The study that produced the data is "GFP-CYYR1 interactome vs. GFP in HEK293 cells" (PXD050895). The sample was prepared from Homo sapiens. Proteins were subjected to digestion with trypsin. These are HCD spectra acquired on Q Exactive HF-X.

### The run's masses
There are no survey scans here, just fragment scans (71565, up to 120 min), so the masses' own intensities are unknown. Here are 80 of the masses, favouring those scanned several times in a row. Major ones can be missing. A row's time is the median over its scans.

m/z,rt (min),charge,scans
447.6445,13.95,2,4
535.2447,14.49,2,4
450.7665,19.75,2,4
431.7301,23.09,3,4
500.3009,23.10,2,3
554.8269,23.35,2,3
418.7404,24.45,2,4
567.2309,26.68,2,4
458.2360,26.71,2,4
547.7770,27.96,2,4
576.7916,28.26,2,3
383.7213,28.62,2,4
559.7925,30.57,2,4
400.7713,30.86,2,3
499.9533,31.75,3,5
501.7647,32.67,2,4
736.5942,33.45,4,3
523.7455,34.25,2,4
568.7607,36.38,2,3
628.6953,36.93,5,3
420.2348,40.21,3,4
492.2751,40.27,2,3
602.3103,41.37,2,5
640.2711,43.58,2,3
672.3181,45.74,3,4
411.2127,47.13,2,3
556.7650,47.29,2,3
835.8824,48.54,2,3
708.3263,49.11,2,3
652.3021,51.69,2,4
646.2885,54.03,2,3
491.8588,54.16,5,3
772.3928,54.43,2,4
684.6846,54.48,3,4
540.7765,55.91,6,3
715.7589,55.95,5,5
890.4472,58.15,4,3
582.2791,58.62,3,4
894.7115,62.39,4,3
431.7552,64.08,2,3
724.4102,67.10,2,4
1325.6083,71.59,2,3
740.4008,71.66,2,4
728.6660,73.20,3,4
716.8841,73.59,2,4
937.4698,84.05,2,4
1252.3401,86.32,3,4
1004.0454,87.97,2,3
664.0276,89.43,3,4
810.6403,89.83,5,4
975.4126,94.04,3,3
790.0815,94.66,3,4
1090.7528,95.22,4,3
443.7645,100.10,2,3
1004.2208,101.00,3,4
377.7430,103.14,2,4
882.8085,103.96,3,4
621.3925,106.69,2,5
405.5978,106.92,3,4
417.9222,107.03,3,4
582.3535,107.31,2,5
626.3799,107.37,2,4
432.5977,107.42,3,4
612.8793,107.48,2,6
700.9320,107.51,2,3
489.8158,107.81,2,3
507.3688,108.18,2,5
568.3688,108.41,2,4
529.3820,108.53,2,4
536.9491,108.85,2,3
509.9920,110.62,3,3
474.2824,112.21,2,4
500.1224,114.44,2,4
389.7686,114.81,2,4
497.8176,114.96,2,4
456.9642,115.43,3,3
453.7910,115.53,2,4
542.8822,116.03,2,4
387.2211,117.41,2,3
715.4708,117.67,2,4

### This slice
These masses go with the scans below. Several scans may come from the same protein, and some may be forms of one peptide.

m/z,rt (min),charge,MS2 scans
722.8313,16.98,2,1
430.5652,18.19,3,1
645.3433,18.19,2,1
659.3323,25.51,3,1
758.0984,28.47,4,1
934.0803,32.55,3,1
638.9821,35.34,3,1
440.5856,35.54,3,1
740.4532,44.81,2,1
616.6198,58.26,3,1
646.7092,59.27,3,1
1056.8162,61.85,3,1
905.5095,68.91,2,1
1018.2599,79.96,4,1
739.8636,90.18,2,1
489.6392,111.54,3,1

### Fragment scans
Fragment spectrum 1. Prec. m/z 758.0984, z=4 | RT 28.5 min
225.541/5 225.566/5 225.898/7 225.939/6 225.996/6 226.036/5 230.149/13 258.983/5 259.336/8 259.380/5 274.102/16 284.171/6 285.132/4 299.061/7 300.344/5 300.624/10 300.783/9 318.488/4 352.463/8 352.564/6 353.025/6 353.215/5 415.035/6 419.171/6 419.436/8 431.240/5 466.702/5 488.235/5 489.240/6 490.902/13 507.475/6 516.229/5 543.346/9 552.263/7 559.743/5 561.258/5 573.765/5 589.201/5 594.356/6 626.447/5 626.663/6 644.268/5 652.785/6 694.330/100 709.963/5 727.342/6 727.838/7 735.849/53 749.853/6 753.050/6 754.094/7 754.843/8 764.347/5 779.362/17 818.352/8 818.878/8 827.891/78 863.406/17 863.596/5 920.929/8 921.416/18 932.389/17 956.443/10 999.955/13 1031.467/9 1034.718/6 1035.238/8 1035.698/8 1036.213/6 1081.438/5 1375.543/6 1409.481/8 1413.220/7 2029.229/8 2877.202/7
Interpreted peaks:
284.171  y2
431.240  y3
735.849  y13(2+)
490.902  y13(3+)
779.362  y14(2+)
827.891  y15(2+)
552.263  y15(3+)
863.406  y16(2+)
920.929  y17(2+)
956.443  y18(2+)
999.955  y19(2+)
230.149  b2
561.258  b5
818.352  b7
932.389  b8
466.702  b8(2+)
1031.467  b9
516.229  b9(2+)
559.743  b10(2+)
652.785  b12(2+)
727.342  y13-NH3(2+)
818.878  y15-H2O(2+)
644.268  b12-NH3(2+)
274.102  SAD internal
285.132  FH internal
727.838  y13-NH3(2+) M+1
Potential peptides:
- TKTDDQENVSADAPSPAQENGEKGEFHK: probable, 90%
Source protein: Nuclear prelamin A recognition factor (NARF, Q9UHQ1)

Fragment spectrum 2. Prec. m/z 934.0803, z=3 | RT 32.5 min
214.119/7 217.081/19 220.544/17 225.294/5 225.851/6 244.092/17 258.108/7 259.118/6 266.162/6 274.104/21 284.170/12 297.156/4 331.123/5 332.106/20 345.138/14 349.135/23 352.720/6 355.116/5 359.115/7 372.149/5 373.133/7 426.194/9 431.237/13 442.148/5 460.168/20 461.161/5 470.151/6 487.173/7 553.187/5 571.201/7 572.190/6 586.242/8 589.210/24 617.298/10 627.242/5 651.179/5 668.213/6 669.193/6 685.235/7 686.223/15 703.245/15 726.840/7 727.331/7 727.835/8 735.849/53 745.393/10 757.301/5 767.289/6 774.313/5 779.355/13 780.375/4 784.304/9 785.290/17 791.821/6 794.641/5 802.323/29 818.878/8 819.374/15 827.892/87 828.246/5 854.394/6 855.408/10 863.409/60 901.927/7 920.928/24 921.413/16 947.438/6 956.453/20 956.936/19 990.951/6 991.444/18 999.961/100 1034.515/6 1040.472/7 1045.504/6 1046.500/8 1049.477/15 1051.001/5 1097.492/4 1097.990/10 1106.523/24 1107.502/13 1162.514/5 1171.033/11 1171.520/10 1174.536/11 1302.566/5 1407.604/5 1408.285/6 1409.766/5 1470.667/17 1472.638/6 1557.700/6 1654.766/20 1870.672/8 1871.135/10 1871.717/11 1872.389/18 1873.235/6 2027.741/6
Relative to scan 1, this peptide measures about 229.15 Da lighter. Shared peaks include scan 1's y3, y13(2+), y14(2+), y15(2+), y16(2+), y17(2+), y18(2+) and y19(2+). Shifted by that mass: scan 1's b5 to 332.106 (b3 here), b7 to 589.210 (b5 here), b8 to 703.245 (b6 here), b9 to 802.323 (b7 here).
Interpreted peaks:
284.170  y2
431.237  y3
617.298  y5
745.393  y6
1045.504  y9
1174.536  y10
735.849  y13(2+)
1557.700  y14
779.355  y14(2+)
1654.766  y15
827.892  y15(2+)
863.409  y16(2+)
920.928  y17(2+)
956.453  y18(2+)
999.961  y19(2+)
1049.477  y20(2+)
1106.523  y21(2+)
1171.033  y22(2+)
217.081  b2
332.106  b3
460.168  b4
589.210  b5
703.245  b6
802.323  b7
266.162  y2-H2O
726.840  y13-H2O(2+)
727.331  y13-NH3(2+)
818.878  y15-H2O(2+)
819.374  y15-NH3(2+)
854.394  y16-H2O(2+)
947.438  y18-H2O(2+)
990.951  y19-H2O(2+)
991.444  y19-NH3(2+)
1040.472  y20-H2O(2+)
1097.492  y21-H2O(2+)
1097.990  y21-NH3(2+)
1162.514  y22-NH3(2+)
442.148  b4-H2O
571.201  b5-H2O
572.190  b5-NH3
685.235  b6-H2O
686.223  b6-NH3
784.304  b7-H2O
785.290  b7-NH3
214.119  NV internal
244.092  DQ internal
258.108  QE internal
274.104  SAD internal
297.156  PAQ internal
345.138  SADA internal
359.115  DDQ internal
372.149  QEN internal
373.133  DQE internal
426.194  PAQE internal
487.173  DQEN internal
727.835  y13-NH3(2+) M+1
Potential peptides:
- TDDQENVSADAPSPAQENGEKGEFHK: secure, 99%
Source protein: Nuclear prelamin A recognition factor (NARF, Q9UHQ1)

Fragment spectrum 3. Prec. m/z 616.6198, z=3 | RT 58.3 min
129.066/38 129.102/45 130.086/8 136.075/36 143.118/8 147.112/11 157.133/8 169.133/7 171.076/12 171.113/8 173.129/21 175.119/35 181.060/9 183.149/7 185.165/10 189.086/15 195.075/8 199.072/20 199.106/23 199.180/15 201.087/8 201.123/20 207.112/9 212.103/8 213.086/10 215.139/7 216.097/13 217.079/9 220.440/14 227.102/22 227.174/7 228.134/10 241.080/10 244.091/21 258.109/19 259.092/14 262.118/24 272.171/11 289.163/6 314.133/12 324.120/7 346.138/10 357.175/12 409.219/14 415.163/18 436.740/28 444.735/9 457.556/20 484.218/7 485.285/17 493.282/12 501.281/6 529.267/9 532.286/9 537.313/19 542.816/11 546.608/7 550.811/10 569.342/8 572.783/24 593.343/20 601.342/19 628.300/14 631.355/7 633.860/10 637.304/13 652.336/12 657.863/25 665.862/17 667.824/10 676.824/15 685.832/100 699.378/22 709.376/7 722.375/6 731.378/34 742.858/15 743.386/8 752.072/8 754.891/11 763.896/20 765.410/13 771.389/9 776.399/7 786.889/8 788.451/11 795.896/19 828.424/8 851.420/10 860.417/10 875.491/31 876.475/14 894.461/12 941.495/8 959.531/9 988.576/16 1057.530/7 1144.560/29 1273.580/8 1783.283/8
Interpreted peaks:
175.119  y1
409.219  y3
537.313  y4
652.336  y5
894.461  y7
1057.530  y8
529.267  y8(2+)
1144.560  y9
572.783  y9(2+)
637.304  y10(2+)
685.832  y11(2+)
742.858  y12(2+)
217.079  b2
628.300  y10-H2O(2+)
676.824  y11-H2O(2+)
199.072  b2-H2O
346.138  b3-H2O
189.086  a2
314.133  PES internal
136.075  immonium Y
Potential peptides:
- ESFNPESYELDKSFR: secure, 99%
Source protein: Selenide, water dikinase 1 (SEPHS1, P49903)

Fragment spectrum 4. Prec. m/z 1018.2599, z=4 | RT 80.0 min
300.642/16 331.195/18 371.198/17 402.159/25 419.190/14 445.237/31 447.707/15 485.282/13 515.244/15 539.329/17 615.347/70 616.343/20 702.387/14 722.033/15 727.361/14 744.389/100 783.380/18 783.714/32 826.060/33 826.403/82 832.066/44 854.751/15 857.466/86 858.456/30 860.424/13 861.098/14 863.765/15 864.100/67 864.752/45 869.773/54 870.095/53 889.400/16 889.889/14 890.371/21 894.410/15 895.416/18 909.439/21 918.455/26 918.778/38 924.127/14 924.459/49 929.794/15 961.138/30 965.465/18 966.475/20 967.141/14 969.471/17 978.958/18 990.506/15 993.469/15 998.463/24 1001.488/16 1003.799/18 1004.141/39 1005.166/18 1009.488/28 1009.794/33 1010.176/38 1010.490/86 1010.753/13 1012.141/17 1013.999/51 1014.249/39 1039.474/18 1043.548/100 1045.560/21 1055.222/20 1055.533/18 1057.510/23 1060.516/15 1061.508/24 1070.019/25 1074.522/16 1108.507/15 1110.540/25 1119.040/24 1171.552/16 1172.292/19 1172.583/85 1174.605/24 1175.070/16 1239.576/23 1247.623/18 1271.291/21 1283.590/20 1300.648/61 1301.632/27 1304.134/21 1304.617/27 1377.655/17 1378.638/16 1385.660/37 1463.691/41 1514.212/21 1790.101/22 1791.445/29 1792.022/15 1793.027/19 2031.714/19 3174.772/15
Interpreted peaks:
331.195  y3
445.237  y4
615.347  y6
744.389  y7
857.466  y8
1043.548  y9
1172.583  y10
1300.648  y11
1463.691  y12
965.465  b17(2+)
1119.040  b20(2+)
1247.623  b22(2+)
832.066  b22(3+)
1304.134  b23(2+)
869.773  b23(3+)
1385.660  b24(2+)
924.127  b24(3+)
1514.212  b26(2+)
1171.552  b30(3+)
727.361  y7-NH3
890.371  b8-H2O
1060.516  b19-H2O(2+)
1110.540  b20-NH3(2+)
1013.999  p-NH3(4+)
1014.249  p-NH3(4+) M+1
Potential peptides:
- QMEGIYADIPVRRPESSAHVQELYQEWLEGINSPK: probable, 90%
Source protein: Nuclear prelamin A recognition factor (NARF, Q9UHQ1)

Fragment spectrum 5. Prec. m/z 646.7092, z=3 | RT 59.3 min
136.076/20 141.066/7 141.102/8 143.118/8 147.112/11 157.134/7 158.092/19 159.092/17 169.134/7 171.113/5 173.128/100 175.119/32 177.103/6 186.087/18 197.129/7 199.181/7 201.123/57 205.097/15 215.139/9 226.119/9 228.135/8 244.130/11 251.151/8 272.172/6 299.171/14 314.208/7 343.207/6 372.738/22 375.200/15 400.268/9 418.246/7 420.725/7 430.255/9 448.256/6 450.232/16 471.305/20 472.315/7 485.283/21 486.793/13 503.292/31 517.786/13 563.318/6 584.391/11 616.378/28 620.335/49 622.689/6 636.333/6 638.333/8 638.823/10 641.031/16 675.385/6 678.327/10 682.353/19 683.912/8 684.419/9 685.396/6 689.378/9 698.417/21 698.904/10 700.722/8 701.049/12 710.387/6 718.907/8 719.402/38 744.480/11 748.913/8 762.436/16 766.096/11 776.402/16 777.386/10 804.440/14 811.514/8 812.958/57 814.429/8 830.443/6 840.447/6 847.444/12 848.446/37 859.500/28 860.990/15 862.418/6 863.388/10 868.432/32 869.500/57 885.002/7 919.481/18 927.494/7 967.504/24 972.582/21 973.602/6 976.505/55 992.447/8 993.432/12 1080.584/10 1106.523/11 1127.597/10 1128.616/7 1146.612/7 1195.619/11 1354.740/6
Interpreted peaks:
147.112  y1
400.268  y3
471.305  y4
584.391  y5
811.514  y7
698.417  y12(2+)
762.436  y13(2+)
812.958  y14(2+)
869.500  y15(2+)
201.123  b2
314.208  b3
1127.597  b10
1354.740  b12
804.440  y14-NH3(2+)
860.990  y15-NH3(2+)
173.128  a2
641.031  p-NH3(3+)
299.171  NIA internal
Potential peptides:
- SLLTQLRAEDLNIAPRK: secure, 99%
Source protein: 2-aminoethanethiol dioxygenase (ADO, Q96SZ5)

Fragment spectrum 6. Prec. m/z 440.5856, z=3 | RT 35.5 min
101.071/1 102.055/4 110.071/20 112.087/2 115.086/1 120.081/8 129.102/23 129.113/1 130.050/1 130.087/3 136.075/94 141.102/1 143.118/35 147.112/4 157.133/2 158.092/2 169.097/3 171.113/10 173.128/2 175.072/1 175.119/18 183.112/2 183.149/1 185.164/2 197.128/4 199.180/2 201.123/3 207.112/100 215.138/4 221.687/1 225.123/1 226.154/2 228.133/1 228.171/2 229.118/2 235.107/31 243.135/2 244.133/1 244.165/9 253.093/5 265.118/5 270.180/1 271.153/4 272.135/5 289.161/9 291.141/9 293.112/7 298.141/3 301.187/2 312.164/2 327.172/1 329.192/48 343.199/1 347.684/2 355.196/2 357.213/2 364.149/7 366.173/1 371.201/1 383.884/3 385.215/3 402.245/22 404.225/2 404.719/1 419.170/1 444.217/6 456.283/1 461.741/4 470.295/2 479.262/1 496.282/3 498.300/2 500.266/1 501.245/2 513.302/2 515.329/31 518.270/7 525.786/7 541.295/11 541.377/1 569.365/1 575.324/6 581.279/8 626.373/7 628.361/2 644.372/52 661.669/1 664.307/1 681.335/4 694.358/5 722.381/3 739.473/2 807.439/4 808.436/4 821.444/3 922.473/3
Interpreted peaks:
175.119  y1
329.192  y3
444.217  y4
581.279  y5
291.141  y5(2+)
694.358  y6
347.684  y6(2+)
807.439  y7
404.225  y7(2+)
922.473  y8
461.741  y8(2+)
525.786  y9(2+)
575.324  y10(2+)
383.884  y10(3+)
171.113  b2
270.180  b3
513.302  b5
739.473  b7
496.282  b9(2+)
158.092  y1-NH3
312.164  y3-NH3
143.118  a2
343.199  VKD internal
357.213  KDI internal
366.173  IHD internal
456.283  IVKD internal
470.295  KDII internal
479.262  DIIH internal
110.071  immonium H
112.087  immonium R-NH3
129.113  immonium R
808.436  y7 M+1
Potential peptides:
- GIVKDIIHDPGR: secure, 99%
Source protein: Large ribosomal subunit protein uL2 (RPL8, P62917)

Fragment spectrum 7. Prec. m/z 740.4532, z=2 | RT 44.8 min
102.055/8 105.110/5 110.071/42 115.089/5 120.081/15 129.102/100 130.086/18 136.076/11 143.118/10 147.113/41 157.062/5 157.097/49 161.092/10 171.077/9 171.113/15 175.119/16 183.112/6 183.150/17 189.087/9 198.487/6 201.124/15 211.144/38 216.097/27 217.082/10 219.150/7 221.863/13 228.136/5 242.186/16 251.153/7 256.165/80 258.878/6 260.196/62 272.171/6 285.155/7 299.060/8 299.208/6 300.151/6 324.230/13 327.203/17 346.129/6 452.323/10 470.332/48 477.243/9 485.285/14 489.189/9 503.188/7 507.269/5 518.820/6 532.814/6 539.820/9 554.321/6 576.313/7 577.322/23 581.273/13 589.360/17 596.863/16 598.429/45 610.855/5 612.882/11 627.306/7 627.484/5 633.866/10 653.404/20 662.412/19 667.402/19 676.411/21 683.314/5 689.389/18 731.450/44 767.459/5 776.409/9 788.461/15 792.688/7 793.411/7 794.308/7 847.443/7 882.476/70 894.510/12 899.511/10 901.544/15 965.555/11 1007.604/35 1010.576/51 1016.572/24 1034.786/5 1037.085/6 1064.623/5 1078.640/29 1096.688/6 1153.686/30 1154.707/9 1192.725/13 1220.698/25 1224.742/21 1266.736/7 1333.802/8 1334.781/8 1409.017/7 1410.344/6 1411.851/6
Interpreted peaks:
147.113  y1
260.196  y2
470.332  y4
598.429  y5
1096.688  y10
1153.686  y11
1224.742  y12
612.882  y12(2+)
662.412  y13(2+)
157.097  b2
256.165  b3
327.203  b4
767.459  b9
882.476  b10
1010.576  b11
554.321  b12(2+)
1220.698  b13
610.855  b13(2+)
1333.802  b14
667.402  b14(2+)
130.086  y1-NH3
242.186  y2-H2O
452.323  y4-H2O
653.404  y13-H2O(2+)
129.102  a2
299.208  a4
731.450  p-H2O(2+)
143.118  VA-CO internal
171.113  VA internal
183.150  PI-CO internal
211.144  PI internal
228.136  VAG internal
285.155  VAGG internal
324.230  PIL internal
Potential peptides:
- GVVAGGGRIDKPILK: secure, 99%
Source protein: Large ribosomal subunit protein uL2 (RPL8, P62917)

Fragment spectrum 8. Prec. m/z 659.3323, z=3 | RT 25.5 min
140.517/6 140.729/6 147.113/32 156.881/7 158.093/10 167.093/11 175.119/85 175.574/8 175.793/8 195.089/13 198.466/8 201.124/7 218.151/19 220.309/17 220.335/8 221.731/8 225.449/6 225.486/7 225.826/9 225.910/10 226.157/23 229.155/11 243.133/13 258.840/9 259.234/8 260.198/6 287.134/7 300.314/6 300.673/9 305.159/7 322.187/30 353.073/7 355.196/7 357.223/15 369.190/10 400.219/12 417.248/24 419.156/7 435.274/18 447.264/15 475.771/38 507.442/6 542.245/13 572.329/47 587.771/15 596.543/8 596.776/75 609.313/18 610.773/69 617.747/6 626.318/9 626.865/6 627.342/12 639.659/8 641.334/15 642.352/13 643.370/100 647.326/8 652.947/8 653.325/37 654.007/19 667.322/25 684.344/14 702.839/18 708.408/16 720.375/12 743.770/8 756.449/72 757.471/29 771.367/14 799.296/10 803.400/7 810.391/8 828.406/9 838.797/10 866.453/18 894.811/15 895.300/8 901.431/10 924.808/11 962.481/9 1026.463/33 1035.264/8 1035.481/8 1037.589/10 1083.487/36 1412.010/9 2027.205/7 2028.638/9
Interpreted peaks:
175.119  y1
322.187  y2
435.274  y3
572.329  y4
643.370  y5
756.449  y6
447.264  y7(2+)
475.771  y8(2+)
684.344  y13(2+)
810.391  y15(2+)
201.124  b2
357.223  b3
609.313  b5
305.159  b5(2+)
369.190  b7(2+)
1026.463  b10
1083.487  b11
542.245  b11(2+)
610.773  b12(2+)
667.322  b13(2+)
702.839  b14(2+)
771.367  b15(2+)
901.431  b17(2+)
158.093  y1-NH3
647.326  y12-NH3(2+)
653.325  p-H2O(3+)
167.093  GH-CO internal
195.089  GH internal
Potential peptides:
- VTRHDGASSDGHLAHIFR: secure, 99%
Source protein: Nuclear prelamin A recognition factor (NARF, Q9UHQ1)

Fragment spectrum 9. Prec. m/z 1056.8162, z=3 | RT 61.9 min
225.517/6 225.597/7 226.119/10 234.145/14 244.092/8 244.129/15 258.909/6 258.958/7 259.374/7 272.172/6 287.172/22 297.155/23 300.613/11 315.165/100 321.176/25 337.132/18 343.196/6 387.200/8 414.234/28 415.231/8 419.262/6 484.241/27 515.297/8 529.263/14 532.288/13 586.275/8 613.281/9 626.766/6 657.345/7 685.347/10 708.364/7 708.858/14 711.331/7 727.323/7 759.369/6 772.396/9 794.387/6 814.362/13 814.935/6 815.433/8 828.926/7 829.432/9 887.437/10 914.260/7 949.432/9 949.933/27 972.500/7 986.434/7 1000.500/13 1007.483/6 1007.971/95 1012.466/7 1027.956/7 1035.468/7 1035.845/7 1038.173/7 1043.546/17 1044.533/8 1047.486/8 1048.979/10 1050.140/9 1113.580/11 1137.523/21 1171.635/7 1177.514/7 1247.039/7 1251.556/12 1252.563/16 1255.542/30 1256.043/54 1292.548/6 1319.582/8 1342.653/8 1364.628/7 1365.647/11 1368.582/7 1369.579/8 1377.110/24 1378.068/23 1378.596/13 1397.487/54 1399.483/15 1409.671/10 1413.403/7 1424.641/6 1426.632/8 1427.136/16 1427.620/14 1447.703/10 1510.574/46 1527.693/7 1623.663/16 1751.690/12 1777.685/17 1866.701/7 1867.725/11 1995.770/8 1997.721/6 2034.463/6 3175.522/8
Interpreted peaks:
234.145  y2
321.176  y3
484.241  y4
613.281  y5
727.323  y6
814.362  y7
1527.693  y27(2+)
315.165  b3
414.234  b4
529.263  b5
657.345  b6
972.500  b9
1043.546  b10
1171.635  b11
708.364  b13(2+)
772.396  b14(2+)
828.926  b15(2+)
1424.641  b25(2+)
1369.579  y24-NH3(2+)
297.155  b3-H2O
287.172  a3
343.196  VDK internal
387.200  PFAA internal
515.297  PFAAK internal
829.432  b15(2+) M+1
Potential peptides:
- NSLVDKPFAAKEDQLLCTDCYSNEYSSK: secure, 99%
Source protein: Four and a half LIM domains protein 2 (FHL2, Q14192)

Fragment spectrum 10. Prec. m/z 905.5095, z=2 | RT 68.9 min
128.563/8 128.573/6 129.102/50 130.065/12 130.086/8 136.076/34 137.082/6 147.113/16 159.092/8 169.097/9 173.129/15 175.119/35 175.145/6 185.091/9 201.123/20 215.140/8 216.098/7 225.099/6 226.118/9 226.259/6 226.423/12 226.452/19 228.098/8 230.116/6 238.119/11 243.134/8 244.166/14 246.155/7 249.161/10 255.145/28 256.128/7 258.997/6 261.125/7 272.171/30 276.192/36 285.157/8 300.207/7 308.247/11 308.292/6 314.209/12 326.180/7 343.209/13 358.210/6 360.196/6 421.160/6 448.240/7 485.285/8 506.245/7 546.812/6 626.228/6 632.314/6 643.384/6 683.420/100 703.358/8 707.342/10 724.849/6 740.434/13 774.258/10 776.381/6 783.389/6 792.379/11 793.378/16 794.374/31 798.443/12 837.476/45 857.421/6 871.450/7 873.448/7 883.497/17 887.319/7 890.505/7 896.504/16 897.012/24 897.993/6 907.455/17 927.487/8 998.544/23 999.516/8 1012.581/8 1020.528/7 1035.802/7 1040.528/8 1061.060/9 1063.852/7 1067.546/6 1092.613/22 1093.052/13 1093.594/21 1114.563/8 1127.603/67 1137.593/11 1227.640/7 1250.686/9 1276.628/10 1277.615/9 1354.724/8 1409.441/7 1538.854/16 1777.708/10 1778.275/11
Relative to scan 5, this peptide measures about 128.10 Da lighter. Shared peaks include scan 5's b2, b3, b10 and b12. Shifted by that mass: scan 5's y3 to 272.171 (y2 here), y4 to 343.209 (y3 here), y7 to 683.420 (y6 here).
Interpreted peaks:
175.119  y1
272.171  y2
343.209  y3
683.420  y6
798.443  y7
927.487  y8
201.123  b2
314.209  b3
1012.581  b9
1127.603  b10
1354.724  b12
1538.854  b14
255.145  y2-NH3
326.180  y3-NH3
1137.593  y10-NH3
1250.686  y11-NH3
173.129  a2
896.504  p-H2O(2+)
897.012  p-NH3(2+)
Potential peptides:
- SLLTQLRAEDLNIAPR: secure, 99%
Source protein: 2-aminoethanethiol dioxygenase (ADO, Q96SZ5)

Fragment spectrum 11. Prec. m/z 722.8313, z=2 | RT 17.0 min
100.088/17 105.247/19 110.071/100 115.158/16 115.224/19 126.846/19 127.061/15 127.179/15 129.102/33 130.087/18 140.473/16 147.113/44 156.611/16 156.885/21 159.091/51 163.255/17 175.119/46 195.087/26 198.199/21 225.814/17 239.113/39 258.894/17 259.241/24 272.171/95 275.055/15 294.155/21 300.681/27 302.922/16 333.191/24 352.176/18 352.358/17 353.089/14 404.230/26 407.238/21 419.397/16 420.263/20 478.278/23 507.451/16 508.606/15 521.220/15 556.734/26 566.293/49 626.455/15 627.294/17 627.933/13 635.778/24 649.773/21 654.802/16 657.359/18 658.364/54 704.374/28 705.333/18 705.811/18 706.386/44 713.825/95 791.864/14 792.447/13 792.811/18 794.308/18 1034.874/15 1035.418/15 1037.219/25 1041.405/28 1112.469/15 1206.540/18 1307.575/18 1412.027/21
Interpreted peaks:
147.113  y1
333.191  y2
404.230  y3
1206.540  y12
1307.575  y13
239.113  b2
521.220  b11(2+)
1112.469  b12
556.734  b12(2+)
649.773  b13(2+)
129.102  y1-H2O
130.087  y1-NH3
713.825  p-H2O(2+)
110.071  immonium H
159.091  immonium W
Potential peptides:
- HTGGGRESGSDAWK: probable, 90%
Source protein: Alpha-aminoadipic semialdehyde dehydrogenase (ALDH7A1, P49419)

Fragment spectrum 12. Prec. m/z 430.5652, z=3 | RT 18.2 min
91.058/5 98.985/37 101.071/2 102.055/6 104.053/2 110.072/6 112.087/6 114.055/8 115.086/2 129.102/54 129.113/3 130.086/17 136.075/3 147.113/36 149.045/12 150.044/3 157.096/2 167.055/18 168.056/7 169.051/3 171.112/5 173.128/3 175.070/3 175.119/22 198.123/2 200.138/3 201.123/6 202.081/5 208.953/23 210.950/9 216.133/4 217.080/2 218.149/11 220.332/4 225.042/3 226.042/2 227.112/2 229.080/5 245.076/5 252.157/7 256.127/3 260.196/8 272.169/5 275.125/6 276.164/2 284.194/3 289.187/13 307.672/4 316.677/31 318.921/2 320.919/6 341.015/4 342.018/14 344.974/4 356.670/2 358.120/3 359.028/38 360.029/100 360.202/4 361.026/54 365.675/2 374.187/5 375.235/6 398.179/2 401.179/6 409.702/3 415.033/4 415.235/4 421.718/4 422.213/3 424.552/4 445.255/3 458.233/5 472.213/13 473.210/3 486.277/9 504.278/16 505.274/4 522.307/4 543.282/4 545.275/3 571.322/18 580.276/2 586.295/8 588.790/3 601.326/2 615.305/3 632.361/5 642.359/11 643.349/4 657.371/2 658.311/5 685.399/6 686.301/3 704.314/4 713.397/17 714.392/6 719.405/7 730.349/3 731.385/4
Interpreted peaks:
175.119  y1
276.164  y2
375.235  y3
504.278  y4
632.361  y5
719.405  y6
360.202  y6(2+)
445.255  y8(2+)
401.179  b3
472.213  b4
658.311  b6
458.233  b8(2+)
486.277  y4-H2O
129.113  a1
102.055  immonium E
112.087  immonium R-NH3
Potential peptides:
- REDAVSKEVTR: probable, 90%
Source protein: Translocon-associated protein subunit gamma (SSR3, Q9UNL2)

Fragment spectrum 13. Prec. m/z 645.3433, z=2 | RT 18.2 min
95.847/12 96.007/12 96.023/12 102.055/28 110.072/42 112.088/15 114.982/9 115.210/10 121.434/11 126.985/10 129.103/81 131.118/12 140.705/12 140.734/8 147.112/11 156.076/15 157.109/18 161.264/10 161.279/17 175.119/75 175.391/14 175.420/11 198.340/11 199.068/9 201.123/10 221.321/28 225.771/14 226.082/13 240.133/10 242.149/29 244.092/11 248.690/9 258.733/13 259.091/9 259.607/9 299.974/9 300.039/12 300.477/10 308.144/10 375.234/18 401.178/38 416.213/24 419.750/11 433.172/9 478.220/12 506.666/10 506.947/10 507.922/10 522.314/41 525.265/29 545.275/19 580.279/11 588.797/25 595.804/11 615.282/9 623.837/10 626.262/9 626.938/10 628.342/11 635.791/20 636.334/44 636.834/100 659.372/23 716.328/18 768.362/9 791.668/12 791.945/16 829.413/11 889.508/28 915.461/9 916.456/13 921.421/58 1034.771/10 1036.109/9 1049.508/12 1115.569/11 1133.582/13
Same neutral mass as scan 12, in a different charge state and at about the same time. The peaks in common include that scan's b3, y1 and y3.
Interpreted peaks:
175.119  y1
375.234  y3
889.508  y8
1133.582  y10
401.178  b3
915.461  b8
1115.569  b10
157.109  y1-H2O
636.334  p-H2O(2+)
636.834  p-NH3(2+)
102.055  immonium E
112.088  immonium R-NH3
Potential peptides:
- REDAVSKEVTR: probable, 90%
Source protein: Translocon-associated protein subunit gamma (SSR3, Q9UNL2)

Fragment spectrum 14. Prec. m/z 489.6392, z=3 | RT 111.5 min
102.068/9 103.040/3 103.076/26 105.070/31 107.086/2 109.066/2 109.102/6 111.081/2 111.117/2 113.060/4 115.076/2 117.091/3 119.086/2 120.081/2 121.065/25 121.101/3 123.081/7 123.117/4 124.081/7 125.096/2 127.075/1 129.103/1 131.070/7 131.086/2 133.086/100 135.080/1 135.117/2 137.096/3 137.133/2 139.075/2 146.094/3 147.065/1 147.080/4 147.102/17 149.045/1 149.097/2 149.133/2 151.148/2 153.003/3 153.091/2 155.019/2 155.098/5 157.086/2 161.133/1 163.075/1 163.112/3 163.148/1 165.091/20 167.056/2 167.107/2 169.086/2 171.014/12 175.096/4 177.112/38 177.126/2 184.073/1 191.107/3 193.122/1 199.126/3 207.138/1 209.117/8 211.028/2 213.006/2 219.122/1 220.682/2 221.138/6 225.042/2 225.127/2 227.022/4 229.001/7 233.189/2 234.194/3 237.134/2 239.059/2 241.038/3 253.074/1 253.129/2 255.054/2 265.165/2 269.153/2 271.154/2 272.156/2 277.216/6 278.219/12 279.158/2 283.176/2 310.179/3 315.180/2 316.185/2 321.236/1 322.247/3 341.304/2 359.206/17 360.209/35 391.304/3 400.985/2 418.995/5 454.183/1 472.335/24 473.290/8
Interpreted peaks: -
Potential peptides: no peptide assigned

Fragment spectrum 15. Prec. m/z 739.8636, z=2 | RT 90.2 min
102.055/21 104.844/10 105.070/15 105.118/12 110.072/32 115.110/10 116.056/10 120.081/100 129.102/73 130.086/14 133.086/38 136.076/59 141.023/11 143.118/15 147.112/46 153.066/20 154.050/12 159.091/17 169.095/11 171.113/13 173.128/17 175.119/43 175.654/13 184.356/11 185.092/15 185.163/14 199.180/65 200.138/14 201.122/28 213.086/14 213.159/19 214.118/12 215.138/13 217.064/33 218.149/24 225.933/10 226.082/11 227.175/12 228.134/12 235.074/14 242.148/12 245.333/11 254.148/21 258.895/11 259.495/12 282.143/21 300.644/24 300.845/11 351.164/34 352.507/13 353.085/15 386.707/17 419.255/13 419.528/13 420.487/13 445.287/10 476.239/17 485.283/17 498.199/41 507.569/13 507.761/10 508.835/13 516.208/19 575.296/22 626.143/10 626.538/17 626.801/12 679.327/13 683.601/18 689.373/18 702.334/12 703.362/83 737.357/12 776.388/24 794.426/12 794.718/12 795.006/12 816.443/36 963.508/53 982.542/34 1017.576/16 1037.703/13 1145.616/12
Interpreted peaks:
147.112  y1
218.149  y2
476.239  y4
575.296  y5
703.362  y7
816.443  y8
963.508  y9
282.143  b3
516.208  b5
129.102  y1-H2O
130.086  y1-NH3
200.138  y2-H2O
201.122  y2-NH3
351.164  b4-H2O
498.199  b5-H2O
254.148  a3
228.134  GAV internal
242.148  LGA internal
102.055  immonium E
120.081  immonium F
Potential peptides:
- (-17.03)-QAVSM(+15.99)FLGAVEEAK: secure, 99%
Source protein: Alpha-aminoadipic semialdehyde dehydrogenase (ALDH7A1, P49419)

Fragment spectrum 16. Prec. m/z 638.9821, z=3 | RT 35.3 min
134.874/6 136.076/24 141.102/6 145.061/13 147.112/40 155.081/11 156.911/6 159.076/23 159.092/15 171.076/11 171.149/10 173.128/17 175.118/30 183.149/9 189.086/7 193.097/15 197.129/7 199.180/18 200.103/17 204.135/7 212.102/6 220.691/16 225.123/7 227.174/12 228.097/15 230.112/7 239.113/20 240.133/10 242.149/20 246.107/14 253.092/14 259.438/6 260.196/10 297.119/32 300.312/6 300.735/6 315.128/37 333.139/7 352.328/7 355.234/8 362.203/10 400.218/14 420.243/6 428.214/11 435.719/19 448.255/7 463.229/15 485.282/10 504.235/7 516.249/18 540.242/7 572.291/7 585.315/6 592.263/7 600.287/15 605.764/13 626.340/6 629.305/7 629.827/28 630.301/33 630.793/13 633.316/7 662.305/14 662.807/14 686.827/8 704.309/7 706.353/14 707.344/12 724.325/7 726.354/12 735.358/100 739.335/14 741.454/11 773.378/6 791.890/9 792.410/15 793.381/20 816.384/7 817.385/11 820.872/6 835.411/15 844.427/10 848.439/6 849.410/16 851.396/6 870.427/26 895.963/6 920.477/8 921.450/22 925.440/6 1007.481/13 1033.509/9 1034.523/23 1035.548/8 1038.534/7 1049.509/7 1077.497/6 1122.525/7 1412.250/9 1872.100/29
Interpreted peaks:
147.112  y1
260.196  y2
448.255  y4
585.315  y5
773.378  y7
870.427  y8
435.719  y8(2+)
1007.481  y9
1122.525  y10
630.301  y11(2+)
686.827  y12(2+)
735.358  y13(2+)
791.890  y14(2+)
835.411  y15(2+)
145.061  b2
246.107  b3
333.139  b4
600.287  b12(2+)
726.354  y13-H2O(2+)
228.097  b3-H2O
315.128  b4-H2O
428.214  b5-H2O
633.316  p-NH3(3+)
463.229  PLHD internal
Potential peptides:
- SGTSIPLHDHPGMHGMLK: secure, 99%
Source protein: 2-aminoethanethiol dioxygenase (ADO, Q96SZ5)

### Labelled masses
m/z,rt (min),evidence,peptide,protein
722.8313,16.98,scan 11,HTGGGRESGSDAWK,ALDH7A1
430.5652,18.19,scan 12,REDAVSKEVTR,SSR3
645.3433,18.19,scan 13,REDAVSKEVTR,SSR3
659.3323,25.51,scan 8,VTRHDGASSDGHLAHIFR,NARF
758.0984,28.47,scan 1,TKTDDQENVSADAPSPAQENGEKGEFHK,NARF
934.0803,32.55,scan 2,TDDQENVSADAPSPAQENGEKGEFHK,NARF
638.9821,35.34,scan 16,SGTSIPLHDHPGMHGMLK,ADO
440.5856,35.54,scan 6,GIVKDIIHDPGR,RPL8
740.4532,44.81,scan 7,GVVAGGGRIDKPILK,RPL8
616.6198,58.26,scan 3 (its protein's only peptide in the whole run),ESFNPESYELDKSFR,SEPHS1 (rests on one peptide)
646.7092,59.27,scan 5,SLLTQLRAEDLNIAPRK,ADO
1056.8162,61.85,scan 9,NSLVDKPFAAKEDQLLCTDCYSNEYSSK,FHL2
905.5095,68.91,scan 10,SLLTQLRAEDLNIAPR,ADO
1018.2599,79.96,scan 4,QMEGIYADIPVRRPESSAHVQELYQEWLEGINSPK,NARF
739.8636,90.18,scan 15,(-17.03)-QAVSM(+15.99)FLGAVEEAK,ALDH7A1
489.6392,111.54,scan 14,unassigned,-

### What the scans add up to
- Scans 1, 2, 4 and 8: 4 peptides of Nuclear prelamin A recognition factor (NARF, Q9UHQ1). These scans cover residues 15-42, 287-304 and 399-433 of its 456 residues.
- Scans 5, 10 and 16: 3 peptides of 2-aminoethanethiol dioxygenase (ADO, Q96SZ5). These scans cover residues 56-72 and 105-122 of its 270 residues.
- Scans 6 and 7: 2 peptides of Large ribosomal subunit protein uL2 (RPL8, P62917). These scans cover residues 43-54 and 167-181 of its 257 residues.
- Scans 11 and 15: 2 peptides of Alpha-aminoadipic semialdehyde dehydrogenase (ALDH7A1, P49419). These scans cover residues 376-389 and 501-514 of its 539 residues.